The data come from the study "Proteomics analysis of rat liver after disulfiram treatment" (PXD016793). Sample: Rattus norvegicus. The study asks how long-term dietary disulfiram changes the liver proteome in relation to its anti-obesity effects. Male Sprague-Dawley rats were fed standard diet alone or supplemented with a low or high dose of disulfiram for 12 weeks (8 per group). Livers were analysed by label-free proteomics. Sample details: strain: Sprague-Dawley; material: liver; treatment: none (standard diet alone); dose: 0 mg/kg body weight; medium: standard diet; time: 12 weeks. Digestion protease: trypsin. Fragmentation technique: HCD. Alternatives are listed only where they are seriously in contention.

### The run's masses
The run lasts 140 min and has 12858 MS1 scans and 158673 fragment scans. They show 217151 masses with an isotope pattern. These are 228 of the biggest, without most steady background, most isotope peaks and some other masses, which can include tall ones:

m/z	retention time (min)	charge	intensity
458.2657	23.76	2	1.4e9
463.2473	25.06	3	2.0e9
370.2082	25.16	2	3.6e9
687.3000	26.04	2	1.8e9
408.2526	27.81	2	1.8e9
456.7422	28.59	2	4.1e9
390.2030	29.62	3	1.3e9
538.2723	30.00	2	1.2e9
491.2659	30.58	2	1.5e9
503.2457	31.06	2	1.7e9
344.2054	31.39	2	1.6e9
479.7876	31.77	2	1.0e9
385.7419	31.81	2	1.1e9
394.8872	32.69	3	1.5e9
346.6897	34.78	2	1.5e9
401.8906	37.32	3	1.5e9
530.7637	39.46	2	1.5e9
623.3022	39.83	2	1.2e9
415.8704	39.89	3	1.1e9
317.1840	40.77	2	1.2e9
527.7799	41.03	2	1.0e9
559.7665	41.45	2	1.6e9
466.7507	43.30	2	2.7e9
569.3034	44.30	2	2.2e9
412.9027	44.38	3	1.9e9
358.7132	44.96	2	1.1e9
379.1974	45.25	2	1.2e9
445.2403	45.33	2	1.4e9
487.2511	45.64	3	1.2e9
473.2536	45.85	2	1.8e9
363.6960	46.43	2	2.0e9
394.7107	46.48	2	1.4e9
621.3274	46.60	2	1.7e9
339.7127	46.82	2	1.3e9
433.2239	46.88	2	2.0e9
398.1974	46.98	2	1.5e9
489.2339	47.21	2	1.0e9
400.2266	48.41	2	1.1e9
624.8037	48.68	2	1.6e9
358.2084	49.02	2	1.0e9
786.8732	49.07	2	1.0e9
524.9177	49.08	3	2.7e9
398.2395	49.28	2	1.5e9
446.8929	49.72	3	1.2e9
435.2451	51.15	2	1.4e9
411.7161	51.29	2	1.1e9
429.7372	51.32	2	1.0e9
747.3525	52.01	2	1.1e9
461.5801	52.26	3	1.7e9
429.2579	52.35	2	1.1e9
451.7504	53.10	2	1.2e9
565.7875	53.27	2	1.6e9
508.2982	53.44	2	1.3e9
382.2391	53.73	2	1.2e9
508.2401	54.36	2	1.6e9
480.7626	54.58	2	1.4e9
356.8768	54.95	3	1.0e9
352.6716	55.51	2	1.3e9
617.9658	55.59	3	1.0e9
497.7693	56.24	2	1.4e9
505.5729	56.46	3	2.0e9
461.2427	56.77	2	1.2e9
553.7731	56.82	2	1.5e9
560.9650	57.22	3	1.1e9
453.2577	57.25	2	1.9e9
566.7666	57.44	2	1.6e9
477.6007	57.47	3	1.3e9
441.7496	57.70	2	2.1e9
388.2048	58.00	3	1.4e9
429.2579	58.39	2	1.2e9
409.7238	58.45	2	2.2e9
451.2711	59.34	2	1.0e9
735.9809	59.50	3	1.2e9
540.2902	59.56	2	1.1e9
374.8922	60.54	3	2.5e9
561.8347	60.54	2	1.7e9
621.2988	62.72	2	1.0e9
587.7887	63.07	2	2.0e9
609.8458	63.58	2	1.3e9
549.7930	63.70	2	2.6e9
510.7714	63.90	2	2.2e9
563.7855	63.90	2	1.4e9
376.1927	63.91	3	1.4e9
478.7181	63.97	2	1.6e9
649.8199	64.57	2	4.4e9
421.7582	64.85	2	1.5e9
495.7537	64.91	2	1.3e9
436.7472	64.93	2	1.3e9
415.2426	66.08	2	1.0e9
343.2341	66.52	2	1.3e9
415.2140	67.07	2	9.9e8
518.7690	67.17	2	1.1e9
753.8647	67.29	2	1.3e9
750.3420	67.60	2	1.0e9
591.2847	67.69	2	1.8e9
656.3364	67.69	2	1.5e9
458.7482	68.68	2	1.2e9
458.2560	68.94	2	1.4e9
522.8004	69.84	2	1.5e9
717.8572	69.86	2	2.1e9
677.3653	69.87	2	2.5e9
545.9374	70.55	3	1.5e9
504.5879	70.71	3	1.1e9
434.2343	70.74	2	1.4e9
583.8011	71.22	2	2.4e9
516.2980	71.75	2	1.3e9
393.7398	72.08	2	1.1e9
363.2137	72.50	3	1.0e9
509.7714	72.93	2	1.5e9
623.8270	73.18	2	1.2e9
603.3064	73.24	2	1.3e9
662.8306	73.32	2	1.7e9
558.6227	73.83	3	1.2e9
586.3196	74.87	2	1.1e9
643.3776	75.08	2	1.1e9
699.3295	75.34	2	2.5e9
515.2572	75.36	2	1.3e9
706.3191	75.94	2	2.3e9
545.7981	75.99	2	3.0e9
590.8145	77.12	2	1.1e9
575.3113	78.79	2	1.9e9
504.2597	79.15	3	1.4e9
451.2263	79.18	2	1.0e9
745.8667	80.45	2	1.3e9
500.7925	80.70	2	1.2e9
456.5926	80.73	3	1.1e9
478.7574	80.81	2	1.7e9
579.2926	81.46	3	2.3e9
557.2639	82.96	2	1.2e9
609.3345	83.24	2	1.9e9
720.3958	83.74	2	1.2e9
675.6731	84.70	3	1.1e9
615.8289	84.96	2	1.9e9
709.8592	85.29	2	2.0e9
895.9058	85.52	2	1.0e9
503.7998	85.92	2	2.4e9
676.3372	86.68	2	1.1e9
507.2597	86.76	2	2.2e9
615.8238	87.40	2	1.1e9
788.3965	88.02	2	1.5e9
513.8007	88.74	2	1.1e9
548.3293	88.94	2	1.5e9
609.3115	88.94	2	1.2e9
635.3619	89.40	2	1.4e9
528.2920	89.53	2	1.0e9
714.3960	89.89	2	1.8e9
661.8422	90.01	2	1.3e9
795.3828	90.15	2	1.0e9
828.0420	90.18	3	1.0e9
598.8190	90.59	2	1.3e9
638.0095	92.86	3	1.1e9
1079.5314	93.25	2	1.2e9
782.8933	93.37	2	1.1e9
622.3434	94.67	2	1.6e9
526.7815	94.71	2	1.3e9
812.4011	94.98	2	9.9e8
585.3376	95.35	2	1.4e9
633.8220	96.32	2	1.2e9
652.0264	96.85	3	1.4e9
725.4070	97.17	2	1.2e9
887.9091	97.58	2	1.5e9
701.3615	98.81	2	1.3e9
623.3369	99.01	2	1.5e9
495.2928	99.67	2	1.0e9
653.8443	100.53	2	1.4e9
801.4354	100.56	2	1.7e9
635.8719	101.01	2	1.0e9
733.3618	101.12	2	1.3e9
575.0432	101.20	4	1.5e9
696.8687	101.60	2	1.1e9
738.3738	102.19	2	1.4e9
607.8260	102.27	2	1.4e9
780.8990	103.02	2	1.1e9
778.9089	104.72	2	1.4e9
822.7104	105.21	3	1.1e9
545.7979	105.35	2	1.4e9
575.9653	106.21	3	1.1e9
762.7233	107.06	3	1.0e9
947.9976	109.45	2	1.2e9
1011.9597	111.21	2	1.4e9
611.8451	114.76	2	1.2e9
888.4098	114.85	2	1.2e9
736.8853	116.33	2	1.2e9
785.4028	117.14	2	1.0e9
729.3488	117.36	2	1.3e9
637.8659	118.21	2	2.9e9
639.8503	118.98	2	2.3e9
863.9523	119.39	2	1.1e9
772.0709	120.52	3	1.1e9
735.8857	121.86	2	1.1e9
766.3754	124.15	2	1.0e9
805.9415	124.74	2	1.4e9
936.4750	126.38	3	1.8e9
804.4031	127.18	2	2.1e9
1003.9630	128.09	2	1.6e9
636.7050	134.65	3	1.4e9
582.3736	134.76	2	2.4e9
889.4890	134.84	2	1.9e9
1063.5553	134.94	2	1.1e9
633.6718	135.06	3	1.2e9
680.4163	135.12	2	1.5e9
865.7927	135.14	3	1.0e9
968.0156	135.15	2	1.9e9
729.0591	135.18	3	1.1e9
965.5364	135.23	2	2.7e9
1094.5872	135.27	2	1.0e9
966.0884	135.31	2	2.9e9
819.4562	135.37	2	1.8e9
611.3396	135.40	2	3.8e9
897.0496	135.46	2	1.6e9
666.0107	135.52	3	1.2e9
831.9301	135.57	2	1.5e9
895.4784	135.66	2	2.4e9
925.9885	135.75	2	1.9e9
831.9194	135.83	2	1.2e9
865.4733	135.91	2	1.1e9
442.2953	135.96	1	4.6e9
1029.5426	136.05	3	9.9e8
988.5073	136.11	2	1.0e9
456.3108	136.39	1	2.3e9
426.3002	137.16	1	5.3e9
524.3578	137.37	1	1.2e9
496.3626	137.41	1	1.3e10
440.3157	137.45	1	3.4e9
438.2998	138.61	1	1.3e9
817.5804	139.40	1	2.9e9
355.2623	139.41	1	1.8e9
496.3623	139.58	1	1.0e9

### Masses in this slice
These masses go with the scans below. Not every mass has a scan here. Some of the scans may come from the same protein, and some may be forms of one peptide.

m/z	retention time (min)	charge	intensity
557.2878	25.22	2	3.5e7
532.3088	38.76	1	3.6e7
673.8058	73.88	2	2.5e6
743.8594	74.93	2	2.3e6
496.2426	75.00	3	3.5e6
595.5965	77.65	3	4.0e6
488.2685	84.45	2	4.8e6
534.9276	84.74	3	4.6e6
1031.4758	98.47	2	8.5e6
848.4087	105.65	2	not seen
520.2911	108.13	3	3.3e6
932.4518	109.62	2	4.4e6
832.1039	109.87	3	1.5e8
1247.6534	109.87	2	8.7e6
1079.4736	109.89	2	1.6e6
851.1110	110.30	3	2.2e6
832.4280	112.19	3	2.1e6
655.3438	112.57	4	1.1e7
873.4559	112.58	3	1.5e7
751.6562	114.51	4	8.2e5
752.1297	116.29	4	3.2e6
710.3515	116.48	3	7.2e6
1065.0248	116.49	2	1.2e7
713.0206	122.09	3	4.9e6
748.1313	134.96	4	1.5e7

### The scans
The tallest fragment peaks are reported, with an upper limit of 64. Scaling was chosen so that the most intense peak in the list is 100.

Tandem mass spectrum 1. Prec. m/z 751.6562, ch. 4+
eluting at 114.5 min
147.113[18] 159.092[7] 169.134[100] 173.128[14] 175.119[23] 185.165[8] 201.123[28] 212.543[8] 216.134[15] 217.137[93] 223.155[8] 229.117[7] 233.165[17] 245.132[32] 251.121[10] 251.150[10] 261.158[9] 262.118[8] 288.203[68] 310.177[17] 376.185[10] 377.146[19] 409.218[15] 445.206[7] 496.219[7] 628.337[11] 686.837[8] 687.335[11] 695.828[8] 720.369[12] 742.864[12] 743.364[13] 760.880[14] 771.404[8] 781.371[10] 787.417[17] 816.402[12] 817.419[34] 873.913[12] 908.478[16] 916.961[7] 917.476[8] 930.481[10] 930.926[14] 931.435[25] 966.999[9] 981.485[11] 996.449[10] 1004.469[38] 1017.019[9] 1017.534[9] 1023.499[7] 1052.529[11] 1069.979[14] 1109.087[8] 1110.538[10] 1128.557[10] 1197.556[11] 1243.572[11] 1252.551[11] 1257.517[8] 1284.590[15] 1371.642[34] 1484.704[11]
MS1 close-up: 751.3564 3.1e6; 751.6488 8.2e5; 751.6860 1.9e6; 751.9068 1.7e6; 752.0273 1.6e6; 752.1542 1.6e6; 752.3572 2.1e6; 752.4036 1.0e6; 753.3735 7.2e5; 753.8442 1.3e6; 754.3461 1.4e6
Proposed peptide: LSKEETVLATVQALHTASH[+57.0215]LSQQADLR
Estimated confidence: 0.20
Alternatives: LSKEETVLATVQALH[+57.0215]TASHLSQQADLR (0.15); other (0.65)
The fragments leave the site open.
Identified fragments under the best match: 175.12 [y1 +R] | 288.20 [y2 +L] | 817.42 [y7] | 409.22 [y7²⁺] | 760.88 [y13²⁺] | 916.96 [y16²⁺ +QAL] | 1017.02 [y18²⁺ +TV] | 1109.09 [y20²⁺ +LA] | 201.12 [b2 +LS] | 787.42 [b7] | 173.13 [a2]

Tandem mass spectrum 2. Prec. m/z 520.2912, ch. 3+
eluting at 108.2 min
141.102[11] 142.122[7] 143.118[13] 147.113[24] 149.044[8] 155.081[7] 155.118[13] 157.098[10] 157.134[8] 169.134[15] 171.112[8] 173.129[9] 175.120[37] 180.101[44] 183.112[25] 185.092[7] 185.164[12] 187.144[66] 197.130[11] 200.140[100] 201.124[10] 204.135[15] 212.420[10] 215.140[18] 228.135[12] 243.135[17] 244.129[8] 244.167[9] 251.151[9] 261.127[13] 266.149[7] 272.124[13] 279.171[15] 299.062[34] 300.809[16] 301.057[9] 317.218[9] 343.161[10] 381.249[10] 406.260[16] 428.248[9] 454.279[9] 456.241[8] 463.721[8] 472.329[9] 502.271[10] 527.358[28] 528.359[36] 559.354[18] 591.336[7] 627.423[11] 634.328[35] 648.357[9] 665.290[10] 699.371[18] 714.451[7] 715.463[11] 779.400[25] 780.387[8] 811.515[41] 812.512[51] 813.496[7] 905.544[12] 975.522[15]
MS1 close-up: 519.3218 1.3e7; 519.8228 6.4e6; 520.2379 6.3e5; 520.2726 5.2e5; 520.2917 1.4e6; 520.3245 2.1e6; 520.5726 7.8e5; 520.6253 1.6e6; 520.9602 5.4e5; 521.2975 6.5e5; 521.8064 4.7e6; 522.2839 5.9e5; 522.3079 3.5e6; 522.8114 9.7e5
Proposed peptide: GDVALKDIINPTFR
Estimated confidence: 0.90
Identified fragments: 175.12 [y1 +R] | 634.33 [y5] | 975.52 [y8 +DII] | 272.12 [b3 +GDV] | 343.16 [b4 +A] | 456.24 [b5 +L] | 699.37 [b7 +KD] | 502.27 [y4-H2O] | 244.13 [a3] | 428.25 [a5]

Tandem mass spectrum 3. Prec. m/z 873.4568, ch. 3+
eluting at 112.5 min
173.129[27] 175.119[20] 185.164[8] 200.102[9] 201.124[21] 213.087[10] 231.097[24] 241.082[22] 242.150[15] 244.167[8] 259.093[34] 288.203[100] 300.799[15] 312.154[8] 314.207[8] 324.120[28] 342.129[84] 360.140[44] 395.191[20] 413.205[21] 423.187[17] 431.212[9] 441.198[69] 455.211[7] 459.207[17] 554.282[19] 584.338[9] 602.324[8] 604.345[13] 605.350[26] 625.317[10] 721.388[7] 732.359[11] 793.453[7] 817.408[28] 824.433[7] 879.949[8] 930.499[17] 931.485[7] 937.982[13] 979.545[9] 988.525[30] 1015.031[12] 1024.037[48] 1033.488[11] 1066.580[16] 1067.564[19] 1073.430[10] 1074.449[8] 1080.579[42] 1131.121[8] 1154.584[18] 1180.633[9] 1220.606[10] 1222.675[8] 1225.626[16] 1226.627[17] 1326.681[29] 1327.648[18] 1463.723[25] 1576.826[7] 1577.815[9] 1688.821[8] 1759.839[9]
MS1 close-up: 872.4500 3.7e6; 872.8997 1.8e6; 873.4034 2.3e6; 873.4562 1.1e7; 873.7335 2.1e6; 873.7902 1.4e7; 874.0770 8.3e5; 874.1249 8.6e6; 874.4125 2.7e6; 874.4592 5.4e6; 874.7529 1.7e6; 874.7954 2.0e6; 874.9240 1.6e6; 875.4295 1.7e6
Proposed peptide: EETVLATVQALHTASHLSQQADLR
Estimated confidence: 0.99
Identified fragments: 175.12 [y1 +R] | 288.20 [y2 +L] | 602.32 [y5 +QAD] | 817.41 [y7 +SQ] | 930.50 [y8 +L] | 1067.56 [y9 +H] | 1154.58 [y10 +S] | 1225.63 [y11 +A] | 1326.68 [y12 +T] | 1463.72 [y13 +H] | 732.36 [y13²⁺] | 1576.83 [y14 +L] | 824.43 [y15²⁺ +A] | 937.98 [y17²⁺ +VQ] | 988.53 [y18²⁺ +T] | 1024.04 [y19²⁺ +A] | 1080.58 [y20²⁺ +L] | 1180.63 [y22²⁺ +TV] | 259.09 [b2 +EE] | 360.14 [b3 +T] | 459.21 [b4 +V] | 879.95 [y16-NH3²⁺] | 1015.03 [y19-H2O²⁺] | 241.08 [b2-H2O] | 342.13 [b3-H2O] | 441.20 [b4-H2O] | 554.28 [b5-H2O] | 625.32 [b6-H2O] | 231.10 [a2] | 431.21 [a4] | 173.13 [int(TV-CO)] | 200.10 [int(QA)] | 201.12 [int(TV)] | 314.21 [int(TVL)] | 1226.63 [y11 M+1]

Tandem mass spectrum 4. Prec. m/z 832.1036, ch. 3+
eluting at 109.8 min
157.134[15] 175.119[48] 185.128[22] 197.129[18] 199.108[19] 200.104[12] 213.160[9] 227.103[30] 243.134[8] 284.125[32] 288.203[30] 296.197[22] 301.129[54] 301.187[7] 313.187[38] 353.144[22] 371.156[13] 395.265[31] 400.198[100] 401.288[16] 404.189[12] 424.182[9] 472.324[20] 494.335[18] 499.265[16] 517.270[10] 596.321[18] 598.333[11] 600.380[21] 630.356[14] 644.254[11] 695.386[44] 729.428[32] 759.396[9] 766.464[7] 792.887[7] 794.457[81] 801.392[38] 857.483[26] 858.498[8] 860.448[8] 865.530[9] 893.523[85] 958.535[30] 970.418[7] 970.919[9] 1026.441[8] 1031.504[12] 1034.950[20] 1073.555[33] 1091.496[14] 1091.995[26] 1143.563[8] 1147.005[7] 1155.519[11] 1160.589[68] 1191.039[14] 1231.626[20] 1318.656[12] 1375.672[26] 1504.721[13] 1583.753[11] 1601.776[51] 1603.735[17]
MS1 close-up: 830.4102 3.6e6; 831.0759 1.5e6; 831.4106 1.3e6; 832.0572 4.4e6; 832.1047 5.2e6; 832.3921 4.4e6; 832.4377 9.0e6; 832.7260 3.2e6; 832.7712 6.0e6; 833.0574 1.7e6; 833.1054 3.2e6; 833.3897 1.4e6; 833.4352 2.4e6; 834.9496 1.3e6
Proposed peptide: YHVPVVVVPEGSASDTQEQAILR
Estimated confidence: 0.99
Identified fragments: 175.12 [y1 +R] | 288.20 [y2 +L] | 401.29 [y3 +I] | 472.32 [y4 +A] | 600.38 [y5 +Q] | 729.43 [y6 +E] | 857.48 [y7 +Q] | 958.54 [y8 +T] | 1073.56 [y9 +D] | 1160.59 [y10 +S] | 1231.63 [y11 +A] | 1318.66 [y12 +S] | 1375.67 [y13 +G] | 1504.72 [y14 +E] | 1601.78 [y15 +P] | 801.39 [y15²⁺] | 301.13 [b2 +YH] | 400.20 [b3 +V] | 596.32 [b5 +PV] | 695.39 [b6 +V] | 794.46 [b7 +V] | 893.52 [b8 +V] | 1143.56 [y10-NH3] | 1583.75 [y15-H2O] | 766.46 [a7] | 865.53 [a8] | 157.13 [int(AI-CO)] | 185.13 [int(AI)] | 197.13 [int(VP)] | 199.11 [int(PE-CO)] | 200.10 [int(QA)] | 227.10 [int(PE)] | 284.13 [int(PEG)] | 296.20 [int(VPV)] | 313.19 [int(QAI)] | 371.16 [int(PEGS)] | 395.27 [int(VPVV)] | 494.34 [int(PVVVV)]

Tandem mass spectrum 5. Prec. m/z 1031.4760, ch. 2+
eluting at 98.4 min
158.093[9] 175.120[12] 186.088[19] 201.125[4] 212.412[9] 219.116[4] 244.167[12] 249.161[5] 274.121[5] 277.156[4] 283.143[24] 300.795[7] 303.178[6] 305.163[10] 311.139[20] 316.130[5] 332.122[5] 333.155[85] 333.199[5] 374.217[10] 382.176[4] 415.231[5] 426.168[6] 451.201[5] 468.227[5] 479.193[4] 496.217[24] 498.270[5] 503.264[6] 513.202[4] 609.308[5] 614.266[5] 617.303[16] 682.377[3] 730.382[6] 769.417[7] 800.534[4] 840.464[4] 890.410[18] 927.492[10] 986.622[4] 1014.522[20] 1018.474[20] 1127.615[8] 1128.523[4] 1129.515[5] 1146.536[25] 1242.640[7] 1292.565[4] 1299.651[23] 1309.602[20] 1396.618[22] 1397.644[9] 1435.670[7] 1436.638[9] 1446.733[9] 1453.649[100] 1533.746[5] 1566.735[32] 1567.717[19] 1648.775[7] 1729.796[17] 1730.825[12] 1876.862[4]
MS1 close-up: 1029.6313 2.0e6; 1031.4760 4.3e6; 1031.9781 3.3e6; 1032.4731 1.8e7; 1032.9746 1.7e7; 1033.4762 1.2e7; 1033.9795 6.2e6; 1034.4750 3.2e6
Proposed peptide: NAFYIGSYQQC[+57.0215]INEAQR
Estimated confidence: 0.99
Identified fragments: 175.12 [y1 +R] | 303.18 [y2 +Q] | 374.22 [y3 +A] | 503.26 [y4 +E] | 617.30 [y5 +N] | 730.38 [y6 +I] | 890.41 [y7 +C[+57.0215]] | 1018.47 [y8 +Q] | 1146.54 [y9 +Q] | 1309.60 [y10 +Y] | 1396.62 [y11 +S] | 1453.65 [y12 +G] | 1566.74 [y13 +I] | 1729.80 [y14 +Y] | 1876.86 [y15 +F] | 186.09 [b2 +NA] | 333.16 [b3 +F] | 496.22 [b4 +Y] | 609.31 [b5 +I] | 1128.52 [y9-H2O] | 1129.52 [y9-NH3] | 1292.57 [y10-NH3] | 1436.64 [y12-NH3] | 316.13 [b3-NH3] | 479.19 [b4-NH3] | 158.09 [a2] | 305.16 [a3] | 468.23 [a4] | 249.16 [int(YI-CO)] | 274.12 [int(C[+57.0215]I)] | 277.16 [int(YI)] | 283.14 [int(FY-CO)] | 311.14 [int(FY)] | 382.18 [int(AFY)]

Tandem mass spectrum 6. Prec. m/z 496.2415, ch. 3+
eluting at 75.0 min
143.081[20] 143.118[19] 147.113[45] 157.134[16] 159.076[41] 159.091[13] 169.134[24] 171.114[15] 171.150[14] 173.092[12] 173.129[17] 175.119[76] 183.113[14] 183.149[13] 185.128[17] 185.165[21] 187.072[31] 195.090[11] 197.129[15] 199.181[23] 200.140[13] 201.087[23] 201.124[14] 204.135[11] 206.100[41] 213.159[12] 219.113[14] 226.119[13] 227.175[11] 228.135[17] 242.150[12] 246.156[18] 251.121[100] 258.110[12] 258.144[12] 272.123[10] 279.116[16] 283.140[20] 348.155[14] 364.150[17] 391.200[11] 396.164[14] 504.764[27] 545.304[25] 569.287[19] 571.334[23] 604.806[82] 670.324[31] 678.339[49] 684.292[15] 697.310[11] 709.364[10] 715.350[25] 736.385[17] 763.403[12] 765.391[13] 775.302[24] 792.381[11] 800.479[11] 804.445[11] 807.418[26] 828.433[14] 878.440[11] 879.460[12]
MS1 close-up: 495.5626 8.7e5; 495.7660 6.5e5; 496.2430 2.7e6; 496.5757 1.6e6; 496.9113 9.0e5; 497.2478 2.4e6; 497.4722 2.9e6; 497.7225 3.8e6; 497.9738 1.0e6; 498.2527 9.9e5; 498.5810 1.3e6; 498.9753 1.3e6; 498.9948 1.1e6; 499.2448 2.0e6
Proposed peptide: MFAEYLASENRR
Estimated confidence: 0.90
Identified fragments: 175.12 [y1 +R] | 504.76 [y8²⁺] | 569.29 [y9²⁺ +E] | 604.81 [y10²⁺ +A] | 678.34 [y11²⁺ +F] | 279.12 [b2 +MF] | 715.35 [y6-NH3] | 828.43 [y7-NH3] | 251.12 [a2] | 348.16 [int(FAE)] | 364.15 [int(AEY)]

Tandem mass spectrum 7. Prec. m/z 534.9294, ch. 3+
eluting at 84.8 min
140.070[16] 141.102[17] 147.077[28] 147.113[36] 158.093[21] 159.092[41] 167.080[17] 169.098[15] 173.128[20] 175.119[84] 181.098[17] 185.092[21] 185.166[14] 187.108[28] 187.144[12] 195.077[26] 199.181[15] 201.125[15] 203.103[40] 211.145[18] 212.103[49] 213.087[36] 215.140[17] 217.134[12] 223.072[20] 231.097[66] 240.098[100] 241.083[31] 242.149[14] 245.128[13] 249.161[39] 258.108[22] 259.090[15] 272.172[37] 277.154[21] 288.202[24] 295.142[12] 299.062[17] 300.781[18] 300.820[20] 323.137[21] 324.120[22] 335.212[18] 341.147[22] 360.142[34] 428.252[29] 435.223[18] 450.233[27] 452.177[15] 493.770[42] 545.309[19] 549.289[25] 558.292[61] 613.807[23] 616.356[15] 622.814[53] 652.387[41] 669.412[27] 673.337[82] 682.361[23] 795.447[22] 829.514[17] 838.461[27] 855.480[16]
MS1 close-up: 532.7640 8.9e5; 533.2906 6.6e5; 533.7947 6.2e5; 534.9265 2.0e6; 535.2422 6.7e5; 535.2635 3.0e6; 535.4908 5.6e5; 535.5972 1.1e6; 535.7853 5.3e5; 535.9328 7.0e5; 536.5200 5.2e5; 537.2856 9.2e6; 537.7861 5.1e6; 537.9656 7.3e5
Proposed peptide: EQTEEMWGALRPR
Estimated confidence: 0.99
Identified fragments: 175.12 [y1 +R] | 272.17 [y2 +P] | 669.41 [y6] | 335.21 [y6²⁺] | 428.25 [y7²⁺ +W] | 493.77 [y8²⁺ +M] | 558.29 [y9²⁺ +E] | 622.81 [y10²⁺ +E] | 673.34 [y11²⁺ +T] | 258.11 [b2 +EQ] | 158.09 [y1-NH3] | 652.39 [y6-NH3] | 838.46 [y7-NH3] | 549.29 [y9-H2O²⁺] | 613.81 [y10-H2O²⁺] | 240.10 [b2-H2O] | 241.08 [b2-NH3] | 341.15 [b3-H2O] | 203.10 [int(TE-CO)] | 213.09 [int(TE-H2O)] | 231.10 [int(TE)] | 242.15 [int(GAL)] | 259.09 [int(EE)] | 360.14 [int(TEE)] | 159.09 [immonium W]

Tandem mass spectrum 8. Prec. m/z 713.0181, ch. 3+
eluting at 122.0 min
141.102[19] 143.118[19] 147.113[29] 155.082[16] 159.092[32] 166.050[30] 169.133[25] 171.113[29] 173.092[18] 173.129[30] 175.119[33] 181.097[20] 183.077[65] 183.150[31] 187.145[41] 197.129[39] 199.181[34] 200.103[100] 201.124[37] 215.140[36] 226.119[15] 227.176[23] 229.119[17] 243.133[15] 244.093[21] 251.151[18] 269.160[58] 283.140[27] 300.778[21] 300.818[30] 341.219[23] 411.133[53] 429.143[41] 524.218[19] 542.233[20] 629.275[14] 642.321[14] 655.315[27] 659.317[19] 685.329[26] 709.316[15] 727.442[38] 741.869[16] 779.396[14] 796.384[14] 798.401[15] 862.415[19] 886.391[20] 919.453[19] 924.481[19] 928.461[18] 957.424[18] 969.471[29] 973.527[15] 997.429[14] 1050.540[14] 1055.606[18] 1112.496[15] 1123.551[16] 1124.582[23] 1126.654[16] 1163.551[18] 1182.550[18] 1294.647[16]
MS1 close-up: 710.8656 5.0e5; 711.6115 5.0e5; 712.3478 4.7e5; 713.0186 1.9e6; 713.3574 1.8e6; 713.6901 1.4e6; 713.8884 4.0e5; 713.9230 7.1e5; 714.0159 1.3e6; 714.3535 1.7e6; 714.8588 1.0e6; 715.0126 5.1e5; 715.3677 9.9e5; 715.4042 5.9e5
Proposed peptide: C[+39.9949]SPTLLLLNGQAAC[+57.0215]HSAQGR
Estimated confidence: 0.35
Alternatives: other (0.65)
Identified fragments: 175.12 [y1 +R] | 886.39 [y8] | 957.42 [y9 +A] | 685.33 [y13²⁺] | 741.87 [y14²⁺ +L] | 798.40 [y15²⁺ +L] | 429.14 [b4] | 542.23 [b5 +L] | 655.32 [b6 +L] | 411.13 [b4-H2O] | 524.22 [b5-H2O]

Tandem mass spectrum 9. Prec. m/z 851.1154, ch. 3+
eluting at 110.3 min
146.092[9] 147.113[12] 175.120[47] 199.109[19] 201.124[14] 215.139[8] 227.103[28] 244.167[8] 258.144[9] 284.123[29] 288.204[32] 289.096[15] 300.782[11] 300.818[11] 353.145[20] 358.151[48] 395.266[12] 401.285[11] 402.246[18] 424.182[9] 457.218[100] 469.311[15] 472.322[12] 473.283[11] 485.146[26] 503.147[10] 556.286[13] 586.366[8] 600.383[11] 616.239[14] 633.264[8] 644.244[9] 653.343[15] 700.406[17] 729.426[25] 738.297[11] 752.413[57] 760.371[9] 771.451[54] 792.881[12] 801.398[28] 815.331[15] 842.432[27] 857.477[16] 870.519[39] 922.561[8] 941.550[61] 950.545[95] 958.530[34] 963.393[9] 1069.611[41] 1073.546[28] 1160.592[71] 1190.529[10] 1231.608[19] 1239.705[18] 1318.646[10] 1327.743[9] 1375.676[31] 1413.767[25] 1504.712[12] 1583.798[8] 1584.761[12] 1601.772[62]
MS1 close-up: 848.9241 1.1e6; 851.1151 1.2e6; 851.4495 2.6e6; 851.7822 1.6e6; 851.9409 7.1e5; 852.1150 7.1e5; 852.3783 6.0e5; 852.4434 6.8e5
Relative to scan 4, this peptide measures about 57.04 Da heavier. Shared peaks include scan 4's y9, y10, y11, y12, y13, y14, y15 and y15²⁺. Moved by the same mass: that scan's b5 to 653.34, b6 to 752.41, b8 to 950.55.
Proposed peptide: [+57.0215]-YHVPVVVVPEGSASDTQEQAILR
Estimated confidence: 0.60
Alternatives: YH[+57.0215]VPVVVVPEGSASDTQEQAILR (0.15); other (0.25)
The fragments leave the site open.
Identified fragments under the best match: 175.12 [y1 +R] | 288.20 [y2 +L] | 401.29 [y3 +I] | 472.32 [y4 +A] | 600.38 [y5 +Q] | 729.43 [y6 +E] | 857.48 [y7 +Q] | 958.53 [y8 +T] | 1073.55 [y9 +D] | 1160.59 [y10 +S] | 1231.61 [y11 +A] | 1318.65 [y12 +S] | 1375.68 [y13 +G] | 1504.71 [y14 +E] | 1601.77 [y15 +P] | 801.40 [y15²⁺] | 358.15 [b2 +[+57.0215]-YH] | 457.22 [b3 +V] | 653.34 [b5 +PV] | 752.41 [b6 +V] | 950.55 [b8 +VV] | 1584.76 [y15-NH3] | 792.88 [y15-NH3²⁺] | 199.11 [int(PE-CO)] | 227.10 [int(PE)] | 284.12 [int(PEG)] | 395.27 [int(VPVV)]

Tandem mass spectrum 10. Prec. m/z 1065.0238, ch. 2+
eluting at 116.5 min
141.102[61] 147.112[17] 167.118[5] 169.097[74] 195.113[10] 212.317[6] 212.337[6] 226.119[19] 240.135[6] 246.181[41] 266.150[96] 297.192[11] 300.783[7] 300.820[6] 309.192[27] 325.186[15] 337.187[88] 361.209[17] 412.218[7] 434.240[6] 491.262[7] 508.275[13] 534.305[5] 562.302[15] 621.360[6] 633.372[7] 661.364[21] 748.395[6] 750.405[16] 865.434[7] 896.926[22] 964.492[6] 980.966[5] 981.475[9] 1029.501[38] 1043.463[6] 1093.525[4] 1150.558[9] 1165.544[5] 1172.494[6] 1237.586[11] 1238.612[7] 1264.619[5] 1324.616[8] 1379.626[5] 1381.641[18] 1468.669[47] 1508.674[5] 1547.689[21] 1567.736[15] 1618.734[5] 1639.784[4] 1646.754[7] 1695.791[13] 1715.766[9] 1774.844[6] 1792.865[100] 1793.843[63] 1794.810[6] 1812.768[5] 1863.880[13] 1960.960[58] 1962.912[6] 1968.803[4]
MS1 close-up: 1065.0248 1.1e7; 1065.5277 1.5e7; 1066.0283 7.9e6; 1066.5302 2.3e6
Proposed peptide: APPAPGAVSGSSGEVDELFDVK
Estimated confidence: 0.99
Identified fragments: 147.11 [y1 +K] | 246.18 [y2 +V] | 361.21 [y3 +D] | 508.28 [y4 +F] | 621.36 [y5 +L] | 750.41 [y6 +E] | 865.43 [y7 +D] | 964.49 [y8 +V] | 1093.53 [y9 +E] | 1150.56 [y10 +G] | 1237.59 [y11 +S] | 1324.62 [y12 +S] | 1381.64 [y13 +G] | 1468.67 [y14 +S] | 1567.74 [y15 +V] | 1695.79 [y17 +GA] | 1792.87 [y18 +P] | 896.93 [y18²⁺] | 1863.88 [y19 +A] | 1960.96 [y20 +P] | 980.97 [y20²⁺] | 1029.50 [y21²⁺ +P] | 169.10 [b2 +AP] | 266.15 [b3 +P] | 337.19 [b4 +A] | 434.24 [b5 +P] | 491.26 [b6 +G] | 562.30 [b7 +A] | 661.36 [b8 +V] | 748.40 [b9 +S] | 1165.54 [b14] | 1264.62 [b15 +V] | 1379.63 [b16 +D] | 1508.67 [b17 +E] | 1774.84 [y18-H2O] | 141.10 [a2] | 309.19 [a4] | 534.31 [a7] | 633.37 [a8] | 167.12 [int(PP-CO)] | 195.11 [int(PP)] | 226.12 [int(APG)] | 325.19 [int(PGAV)] | 412.22 [int(PGAVS)] | 981.48 [y20²⁺ M+1]

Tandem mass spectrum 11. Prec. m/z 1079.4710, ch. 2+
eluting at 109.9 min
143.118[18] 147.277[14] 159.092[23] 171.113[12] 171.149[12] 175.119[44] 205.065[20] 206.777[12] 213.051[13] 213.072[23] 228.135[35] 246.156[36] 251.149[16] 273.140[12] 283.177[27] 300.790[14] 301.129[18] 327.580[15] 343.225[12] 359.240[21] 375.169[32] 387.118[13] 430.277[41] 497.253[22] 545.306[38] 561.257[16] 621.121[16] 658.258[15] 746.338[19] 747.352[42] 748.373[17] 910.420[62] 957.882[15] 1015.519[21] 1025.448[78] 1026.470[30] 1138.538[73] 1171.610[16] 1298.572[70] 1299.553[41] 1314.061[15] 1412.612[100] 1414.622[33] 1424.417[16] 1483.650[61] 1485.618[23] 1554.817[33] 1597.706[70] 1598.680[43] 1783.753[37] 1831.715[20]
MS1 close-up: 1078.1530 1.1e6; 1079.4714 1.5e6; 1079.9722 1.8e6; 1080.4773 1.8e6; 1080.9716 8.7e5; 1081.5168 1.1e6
Proposed peptide: GIGM[+15.9949]WNANC[+57.0215]LDYSDDALAR
Estimated confidence: 0.99
Identified fragments: 175.12 [y1 +R] | 246.16 [y2 +A] | 359.24 [y3 +L] | 430.28 [y4 +A] | 545.31 [y5 +D] | 747.35 [y7 +SD] | 910.42 [y8 +Y] | 1025.45 [y9 +D] | 1138.54 [y10 +L] | 1298.57 [y11 +C[+57.0215]] | 1412.61 [y12 +N] | 1483.65 [y13 +A] | 1597.71 [y14 +N] | 1783.75 [y15 +W] | 171.11 [b2 +GI] | 228.14 [b3 +G] | 375.17 [b4 +M[+15.9949]] | 561.26 [b5 +W] | 746.34 [b7 +NA] | 497.25 [b5-CH4SO] | 658.26 [b6-NH3] | 143.12 [a2] | 205.07 [int(GM[+15.9949])] | 301.13 [int(WN)] | 159.09 [immonium W]

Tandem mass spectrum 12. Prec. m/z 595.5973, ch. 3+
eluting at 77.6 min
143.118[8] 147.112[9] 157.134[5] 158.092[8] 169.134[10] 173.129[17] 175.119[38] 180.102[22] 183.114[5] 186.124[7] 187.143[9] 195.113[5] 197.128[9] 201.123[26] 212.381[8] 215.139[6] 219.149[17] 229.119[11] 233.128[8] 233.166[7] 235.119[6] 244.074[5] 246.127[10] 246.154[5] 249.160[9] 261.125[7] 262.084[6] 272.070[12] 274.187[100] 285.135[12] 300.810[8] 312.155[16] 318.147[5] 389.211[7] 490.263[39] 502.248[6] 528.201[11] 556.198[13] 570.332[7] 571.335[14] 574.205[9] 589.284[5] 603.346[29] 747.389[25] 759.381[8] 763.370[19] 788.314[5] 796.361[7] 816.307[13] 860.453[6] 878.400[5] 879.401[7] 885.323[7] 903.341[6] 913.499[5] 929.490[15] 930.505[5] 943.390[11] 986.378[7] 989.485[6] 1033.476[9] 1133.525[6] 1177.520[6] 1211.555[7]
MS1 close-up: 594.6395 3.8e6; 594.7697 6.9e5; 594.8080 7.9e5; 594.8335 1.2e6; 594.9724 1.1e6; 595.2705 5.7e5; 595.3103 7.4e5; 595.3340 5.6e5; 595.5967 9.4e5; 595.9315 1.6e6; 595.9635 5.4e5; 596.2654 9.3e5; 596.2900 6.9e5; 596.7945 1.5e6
Proposed peptide: EC[+57.0215]FHPYSTC[+57.0215]ITDVR
Estimated confidence: 0.99
Identified fragments: 175.12 [y1 +R] | 274.19 [y2 +V] | 389.21 [y3 +D] | 195.11 [y3²⁺] | 490.26 [y4 +T] | 603.35 [y5 +I] | 763.37 [y6 +C[+57.0215]] | 1211.56 [y10] | 574.21 [b4] | 158.09 [y1-NH3] | 272.07 [b2-H2O] | 556.20 [b4-H2O] | 816.31 [b6-H2O] | 903.34 [b7-H2O] | 262.08 [a2] | 187.14 [int(IT-CO)] | 197.13 [int(IT-H2O)] | 215.14 [int(IT)] | 233.13 [int(PY-CO)] | 235.12 [int(HP)] | 261.13 [int(PY)] | 285.14 [int(FH)]

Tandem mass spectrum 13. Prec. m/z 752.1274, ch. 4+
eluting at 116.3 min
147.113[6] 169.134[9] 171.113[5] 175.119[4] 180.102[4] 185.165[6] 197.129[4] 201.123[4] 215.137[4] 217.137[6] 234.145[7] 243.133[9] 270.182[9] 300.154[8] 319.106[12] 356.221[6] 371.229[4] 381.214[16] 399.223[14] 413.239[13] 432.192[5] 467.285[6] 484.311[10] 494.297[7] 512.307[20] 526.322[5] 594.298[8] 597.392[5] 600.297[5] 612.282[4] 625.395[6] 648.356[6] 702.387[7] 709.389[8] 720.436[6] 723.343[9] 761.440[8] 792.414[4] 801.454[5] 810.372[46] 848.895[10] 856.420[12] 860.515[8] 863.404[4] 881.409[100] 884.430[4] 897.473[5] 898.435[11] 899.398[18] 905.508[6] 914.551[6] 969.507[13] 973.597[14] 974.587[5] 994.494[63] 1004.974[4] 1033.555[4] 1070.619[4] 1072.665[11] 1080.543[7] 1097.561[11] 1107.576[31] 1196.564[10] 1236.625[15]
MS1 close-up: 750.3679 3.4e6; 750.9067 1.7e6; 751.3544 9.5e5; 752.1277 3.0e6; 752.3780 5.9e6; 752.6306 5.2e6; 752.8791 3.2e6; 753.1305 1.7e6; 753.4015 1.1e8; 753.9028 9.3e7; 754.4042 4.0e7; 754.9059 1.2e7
Proposed peptide: LM[+15.9949]DHVGTEPSIKEDQVIQLM[+15.9949]NTIFSK
Estimated confidence: 0.99
Identified fragments: 147.11 [y1 +K] | 234.15 [y2 +S] | 381.21 [y3 +F] | 494.30 [y4 +I] | 709.39 [y6 +NT] | 856.42 [y7 +M[+15.9949]] | 969.51 [y8 +L] | 1097.56 [y9 +Q] | 612.28 [b5] | 899.40 [b8 +GTE] | 1196.56 [b11 +PSI] | 848.90 [b15²⁺] | 898.44 [b16²⁺ +V] | 905.51 [y8-CH4SO] | 1080.54 [y9-NH3] | 197.13 [b2-CH4SO]

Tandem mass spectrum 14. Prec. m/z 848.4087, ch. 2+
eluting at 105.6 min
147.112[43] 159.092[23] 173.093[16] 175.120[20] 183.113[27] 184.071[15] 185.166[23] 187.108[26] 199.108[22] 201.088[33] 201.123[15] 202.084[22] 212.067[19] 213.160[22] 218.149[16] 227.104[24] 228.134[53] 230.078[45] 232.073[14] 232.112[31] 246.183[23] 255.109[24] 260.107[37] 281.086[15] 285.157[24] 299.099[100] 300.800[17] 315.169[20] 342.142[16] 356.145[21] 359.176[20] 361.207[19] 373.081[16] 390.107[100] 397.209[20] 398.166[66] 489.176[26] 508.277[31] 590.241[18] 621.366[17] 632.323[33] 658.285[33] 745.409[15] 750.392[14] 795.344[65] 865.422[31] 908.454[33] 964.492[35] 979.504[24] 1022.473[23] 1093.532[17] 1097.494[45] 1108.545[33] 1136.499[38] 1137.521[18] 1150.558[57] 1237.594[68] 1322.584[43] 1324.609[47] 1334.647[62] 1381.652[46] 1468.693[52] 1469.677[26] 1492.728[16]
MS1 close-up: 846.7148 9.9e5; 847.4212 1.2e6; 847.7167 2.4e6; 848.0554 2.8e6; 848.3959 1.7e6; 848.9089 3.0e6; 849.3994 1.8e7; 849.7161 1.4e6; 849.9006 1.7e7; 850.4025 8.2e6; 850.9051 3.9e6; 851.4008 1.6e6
Relative to scan 10, this peptide measures about 433.23 Da lighter. The peaks in common include that scan's y7, y8, y9, y10, y11, y12, y13 and y14. Moved by the same mass: that scan's b8 to 228.13 (b3 here), b9 to 315.17 (b4 here).
Proposed peptide: GAVSGSSGEVDELFDVK
Estimated confidence: 0.99
Identified fragments: 147.11 [y1 +K] | 246.18 [y2 +V] | 361.21 [y3 +D] | 508.28 [y4 +F] | 621.37 [y5 +L] | 750.39 [y6 +E] | 865.42 [y7 +D] | 964.49 [y8 +V] | 1093.53 [y9 +E] | 1150.56 [y10 +G] | 1237.59 [y11 +S] | 1324.61 [y12 +S] | 1381.65 [y13 +G] | 1468.69 [y14 +S] | 228.13 [b3 +GAV] | 315.17 [b4 +S]

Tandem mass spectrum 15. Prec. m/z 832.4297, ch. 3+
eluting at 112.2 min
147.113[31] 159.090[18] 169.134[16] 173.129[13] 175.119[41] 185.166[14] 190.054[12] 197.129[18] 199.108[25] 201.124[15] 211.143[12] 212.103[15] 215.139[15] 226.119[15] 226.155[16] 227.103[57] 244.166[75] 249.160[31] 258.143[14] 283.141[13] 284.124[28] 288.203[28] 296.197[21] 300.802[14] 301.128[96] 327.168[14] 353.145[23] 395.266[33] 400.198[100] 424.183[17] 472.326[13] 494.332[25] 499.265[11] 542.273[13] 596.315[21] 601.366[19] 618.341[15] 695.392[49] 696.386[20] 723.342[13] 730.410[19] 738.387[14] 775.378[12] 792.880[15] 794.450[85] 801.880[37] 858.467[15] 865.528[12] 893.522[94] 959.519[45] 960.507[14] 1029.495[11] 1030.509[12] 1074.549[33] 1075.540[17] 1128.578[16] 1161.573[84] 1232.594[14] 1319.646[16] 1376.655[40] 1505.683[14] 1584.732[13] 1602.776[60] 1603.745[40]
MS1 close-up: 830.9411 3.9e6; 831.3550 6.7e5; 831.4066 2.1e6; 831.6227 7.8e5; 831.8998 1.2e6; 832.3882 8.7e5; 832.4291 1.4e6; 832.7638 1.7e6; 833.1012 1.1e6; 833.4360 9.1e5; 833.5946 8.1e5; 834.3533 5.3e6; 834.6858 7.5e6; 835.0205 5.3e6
Compared with scan 4, this peptide measures about 0.98 Da heavier. Recurring here: scan 4's b3, b5, b6, b7, b8, y1, y2 and y4. Moved by the same mass: that scan's y5 to 601.37, y6 to 730.41, y7 to 858.47, y8 to 959.52, y9 to 1074.55.
Proposed peptide: YHVPVVVVPEGSASDTQEQ[+0.9840]AILR
Estimated confidence: 0.99
Identified fragments: 175.12 [y1 +R] | 288.20 [y2 +L] | 472.33 [y4 +AI] | 601.37 [y5 +Q[+0.9840]] | 730.41 [y6 +E] | 858.47 [y7 +Q] | 959.52 [y8 +T] | 1074.55 [y9 +D] | 1161.57 [y10 +S] | 1232.59 [y11 +A] | 1319.65 [y12 +S] | 1376.66 [y13 +G] | 1505.68 [y14 +E] | 1602.78 [y15 +P] | 801.88 [y15²⁺] | 301.13 [b2 +YH] | 400.20 [b3 +V] | 596.32 [b5 +PV] | 695.39 [b6 +V] | 794.45 [b7 +V] | 893.52 [b8 +V] | 1584.73 [y15-H2O] | 792.88 [y15-H2O²⁺] | 865.53 [a8] | 169.13 [int(VP-CO)] | 197.13 [int(VP)] | 199.11 [int(PE-CO)] | 227.10 [int(PE)] | 284.12 [int(PEG)] | 296.20 [int(VPV)] | 395.27 [int(VPVV)] | 494.33 [int(PVVVV)]

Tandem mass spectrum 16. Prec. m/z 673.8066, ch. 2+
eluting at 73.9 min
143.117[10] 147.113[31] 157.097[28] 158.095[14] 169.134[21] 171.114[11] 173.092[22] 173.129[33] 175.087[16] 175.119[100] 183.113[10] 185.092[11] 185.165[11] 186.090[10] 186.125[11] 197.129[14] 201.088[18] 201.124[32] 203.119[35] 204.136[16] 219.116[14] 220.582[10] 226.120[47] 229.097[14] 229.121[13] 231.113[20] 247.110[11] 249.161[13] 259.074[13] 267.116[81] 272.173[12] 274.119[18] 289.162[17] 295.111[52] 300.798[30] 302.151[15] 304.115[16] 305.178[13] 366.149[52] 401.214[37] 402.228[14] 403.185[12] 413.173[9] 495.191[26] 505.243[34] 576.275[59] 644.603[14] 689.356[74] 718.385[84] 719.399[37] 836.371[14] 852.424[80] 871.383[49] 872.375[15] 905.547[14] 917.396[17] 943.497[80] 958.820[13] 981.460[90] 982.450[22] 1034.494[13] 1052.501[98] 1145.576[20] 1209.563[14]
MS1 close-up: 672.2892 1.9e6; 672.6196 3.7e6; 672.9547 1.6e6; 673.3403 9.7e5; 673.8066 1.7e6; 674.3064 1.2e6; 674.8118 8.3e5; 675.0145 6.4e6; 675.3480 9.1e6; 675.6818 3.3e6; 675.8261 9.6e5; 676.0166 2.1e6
Proposed peptide: M[+15.9949]FAEYLASENR
Estimated confidence: 0.99
Identified fragments: 175.12 [y1 +R] | 289.16 [y2 +N] | 576.28 [y5 +ASE] | 689.36 [y6 +L] | 852.42 [y7 +Y] | 981.46 [y8 +E] | 1052.50 [y9 +A] | 295.11 [b2 +M[+15.9949]F] | 366.15 [b3 +A] | 495.19 [b4 +E] | 158.10 [y1-NH3] | 1034.49 [y9-H2O] | 231.11 [b2-CH4SO] | 302.15 [b3-CH4SO] | 267.12 [a2] | 173.09 [int(AE-CO)] | 201.09 [int(AE)]

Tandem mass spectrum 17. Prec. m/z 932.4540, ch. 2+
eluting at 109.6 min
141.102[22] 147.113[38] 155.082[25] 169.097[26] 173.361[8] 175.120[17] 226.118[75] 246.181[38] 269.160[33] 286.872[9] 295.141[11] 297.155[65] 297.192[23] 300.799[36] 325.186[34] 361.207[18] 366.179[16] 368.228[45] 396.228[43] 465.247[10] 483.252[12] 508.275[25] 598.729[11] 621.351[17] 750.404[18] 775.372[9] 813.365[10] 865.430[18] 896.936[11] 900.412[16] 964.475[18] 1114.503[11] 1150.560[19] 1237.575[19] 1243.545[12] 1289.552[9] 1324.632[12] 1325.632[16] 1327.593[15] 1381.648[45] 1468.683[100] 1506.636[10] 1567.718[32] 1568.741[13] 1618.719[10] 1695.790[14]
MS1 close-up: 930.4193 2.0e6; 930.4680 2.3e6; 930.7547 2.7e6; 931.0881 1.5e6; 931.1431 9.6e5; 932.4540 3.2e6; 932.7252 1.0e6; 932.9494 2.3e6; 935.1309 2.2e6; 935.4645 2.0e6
Relative to scan 14, the neutral mass is about 168.09 Da heavier. Shared peaks include that scan's y5, y6, y7, y10, y11, y12, y13 and y14. Shifted by that mass: that scan's b3 to 396.23 (b5 here), b4 to 483.25 (b6 here).
Proposed peptide: APGAVSGSSGEVDELFDVK
Estimated confidence: 0.99
Identified fragments: 147.11 [y1 +K] | 246.18 [y2 +V] | 361.21 [y3 +D] | 508.28 [y4 +F] | 621.35 [y5 +L] | 750.40 [y6 +E] | 865.43 [y7 +D] | 1150.56 [y10 +GEV] | 1237.58 [y11 +S] | 1324.63 [y12 +S] | 1381.65 [y13 +G] | 1468.68 [y14 +S] | 1695.79 [y17 +GAV] | 896.94 [y18²⁺ +P] | 169.10 [b2 +AP] | 226.12 [b3 +G] | 297.16 [b4 +A] | 396.23 [b5 +V] | 483.25 [b6 +S] | 900.41 [b11] | 1114.50 [b13 +VD] | 1243.55 [b14 +E] | 1618.72 [b17 +LFD] | 775.37 [y15-H2O²⁺] | 465.25 [b6-H2O] | 141.10 [a2] | 269.16 [a4] | 368.23 [a5] | 155.08 [int(PG)] | 325.19 [int(PGAV)] | 1325.63 [y12 M+1]

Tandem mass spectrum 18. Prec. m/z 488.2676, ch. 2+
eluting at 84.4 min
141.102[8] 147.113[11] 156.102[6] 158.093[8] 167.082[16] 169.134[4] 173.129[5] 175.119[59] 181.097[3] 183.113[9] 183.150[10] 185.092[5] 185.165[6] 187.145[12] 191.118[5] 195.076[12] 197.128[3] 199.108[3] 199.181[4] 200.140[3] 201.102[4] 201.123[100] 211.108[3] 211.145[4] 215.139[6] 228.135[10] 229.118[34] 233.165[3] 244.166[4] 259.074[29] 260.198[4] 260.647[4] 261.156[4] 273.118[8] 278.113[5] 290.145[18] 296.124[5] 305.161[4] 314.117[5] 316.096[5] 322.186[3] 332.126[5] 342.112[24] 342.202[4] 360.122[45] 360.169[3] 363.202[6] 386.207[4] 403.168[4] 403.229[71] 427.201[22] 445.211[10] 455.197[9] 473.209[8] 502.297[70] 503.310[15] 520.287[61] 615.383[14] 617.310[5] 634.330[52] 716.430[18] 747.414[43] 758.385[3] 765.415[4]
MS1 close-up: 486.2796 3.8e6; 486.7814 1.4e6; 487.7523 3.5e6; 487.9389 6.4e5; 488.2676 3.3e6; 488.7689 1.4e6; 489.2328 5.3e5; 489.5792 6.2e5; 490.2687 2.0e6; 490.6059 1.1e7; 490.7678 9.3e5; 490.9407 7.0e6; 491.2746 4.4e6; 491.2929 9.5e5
Proposed peptide: DIINPTFR
Estimated confidence: 0.98
Identified fragments: 175.12 [y1 +R] | 322.19 [y2 +F] | 520.29 [y4 +PT] | 260.65 [y4²⁺] | 634.33 [y5 +N] | 747.41 [y6 +I] | 229.12 [b2 +DI] | 342.20 [b3 +I] | 158.09 [y1-NH3] | 305.16 [y2-NH3] | 617.31 [y5-NH3] | 211.11 [b2-H2O] | 201.12 [a2]

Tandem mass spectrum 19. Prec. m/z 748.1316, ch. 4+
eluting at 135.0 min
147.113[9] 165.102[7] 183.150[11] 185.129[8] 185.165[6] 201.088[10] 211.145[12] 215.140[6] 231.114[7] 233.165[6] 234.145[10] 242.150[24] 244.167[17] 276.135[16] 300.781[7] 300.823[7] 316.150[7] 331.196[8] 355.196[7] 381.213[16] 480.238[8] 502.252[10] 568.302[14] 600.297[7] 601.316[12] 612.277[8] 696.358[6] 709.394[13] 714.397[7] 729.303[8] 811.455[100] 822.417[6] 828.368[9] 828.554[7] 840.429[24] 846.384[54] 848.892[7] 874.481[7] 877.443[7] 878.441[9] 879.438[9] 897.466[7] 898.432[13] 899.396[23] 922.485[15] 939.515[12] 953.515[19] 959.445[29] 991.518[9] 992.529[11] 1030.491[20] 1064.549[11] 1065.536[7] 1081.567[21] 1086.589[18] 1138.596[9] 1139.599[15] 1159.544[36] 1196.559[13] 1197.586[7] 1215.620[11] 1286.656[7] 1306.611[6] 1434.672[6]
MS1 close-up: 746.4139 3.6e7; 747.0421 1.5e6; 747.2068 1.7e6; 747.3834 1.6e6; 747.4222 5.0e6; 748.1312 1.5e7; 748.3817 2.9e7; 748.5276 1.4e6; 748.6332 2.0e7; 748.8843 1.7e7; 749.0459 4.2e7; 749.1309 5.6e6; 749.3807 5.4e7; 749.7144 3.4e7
Relative to scan 13, the neutral mass is about 15.98 Da lighter. Recurring here: that scan's b8, b11, b15²⁺, b16²⁺, y1, y2, y3 and y6. Moved by the same mass: that scan's y7 to 840.43, y8 to 953.52, y9 to 1081.57.
Proposed peptide: LM[+15.9949]DHVGTEPSIKEDQVIQLMNTIFSK
Estimated confidence: 0.90
Identified fragments: 147.11 [y1 +K] | 234.15 [y2 +S] | 381.21 [y3 +F] | 709.39 [y6 +NTI] | 355.20 [y6²⁺] | 840.43 [y7 +M] | 953.52 [y8 +L] | 1081.57 [y9 +Q] | 897.47 [y15²⁺] | 612.28 [b5] | 899.40 [b8 +GTE] | 1196.56 [b11 +PSI] | 848.89 [b15²⁺] | 898.43 [b16²⁺ +V] | 822.42 [y7-H2O] | 1064.55 [y9-NH3]

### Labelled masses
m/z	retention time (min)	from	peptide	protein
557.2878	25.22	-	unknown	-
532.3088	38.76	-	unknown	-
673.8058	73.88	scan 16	M[+15.9949]FAEYLASENR	Cope
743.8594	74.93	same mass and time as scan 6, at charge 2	MFAEYLASENRR	Cope
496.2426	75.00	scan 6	MFAEYLASENRR	Cope
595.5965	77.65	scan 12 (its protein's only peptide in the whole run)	EC[+57.0215]FHPYSTC[+57.0215]ITDVR	Nanp (rests on one peptide)
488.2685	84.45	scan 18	DIINPTFR	Ctbs
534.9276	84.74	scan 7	EQTEEMWGALRPR	Ctbs
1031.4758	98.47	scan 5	NAFYIGSYQQC[+57.0215]INEAQR	Cope
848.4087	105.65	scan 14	GAVSGSSGEVDELFDVK	Cope
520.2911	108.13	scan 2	GDVALKDIINPTFR	Ctbs
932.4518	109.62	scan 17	APGAVSGSSGEVDELFDVK	Cope
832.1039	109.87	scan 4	YHVPVVVVPEGSASDTQEQAILR	Rpn2
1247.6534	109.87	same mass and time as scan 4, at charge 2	YHVPVVVVPEGSASDTQEQAILR	Rpn2
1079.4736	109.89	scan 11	GIGM[+15.9949]WNANC[+57.0215]LDYSDDALAR	Ctbs
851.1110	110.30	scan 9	[+57.0215]-YHVPVVVVPEGSASDTQEQAILR (uncertain)	Rpn2, if the peptide is right
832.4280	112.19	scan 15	YHVPVVVVPEGSASDTQEQ[+0.9840]AILR	Rpn2
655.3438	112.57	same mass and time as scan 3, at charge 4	EETVLATVQALHTASHLSQQADLR	Rpn2
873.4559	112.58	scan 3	EETVLATVQALHTASHLSQQADLR	Rpn2
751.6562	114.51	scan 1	LSKEETVLATVQALHTASH[+57.0215]LSQQADLR (only a guess)	Rpn2, if the peptide is right
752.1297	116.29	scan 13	LM[+15.9949]DHVGTEPSIKEDQVIQLM[+15.9949]NTIFSK	Rpn2
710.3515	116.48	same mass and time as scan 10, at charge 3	APPAPGAVSGSSGEVDELFDVK	Cope
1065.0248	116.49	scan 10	APPAPGAVSGSSGEVDELFDVK	Cope
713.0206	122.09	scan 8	C[+39.9949]SPTLLLLNGQAAC[+57.0215]HSAQGR (only a guess)	Cope, if the peptide is right
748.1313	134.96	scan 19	LM[+15.9949]DHVGTEPSIKEDQVIQLMNTIFSK	Rpn2

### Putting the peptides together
- Scans 2, 7, 11 and 18: 4 peptides of Di-N-acetylchitobiase (Ctbs, Q01460). These scans cover residues 91-104 and 335-366 of its 367 residues.
- Scans 3, 4, 13, 15 and 19: 3 peptides of Dolichyl-diphosphooligosaccharide--protein glycosyltransferase subunit 2 (Rpn2, P25235). These scans cover residues 155-178, 218-243 and 267-289 of its 631 residues. Scans 1 and 9 may belong here too.
- Scans 5, 6, 10, 14, 16 and 17: 6 peptides of Coatomer subunit epsilon (Cope, A6KA59). These scans cover residues 2-40 and 86-97 of its 340 residues. Scan 8 may belong here too.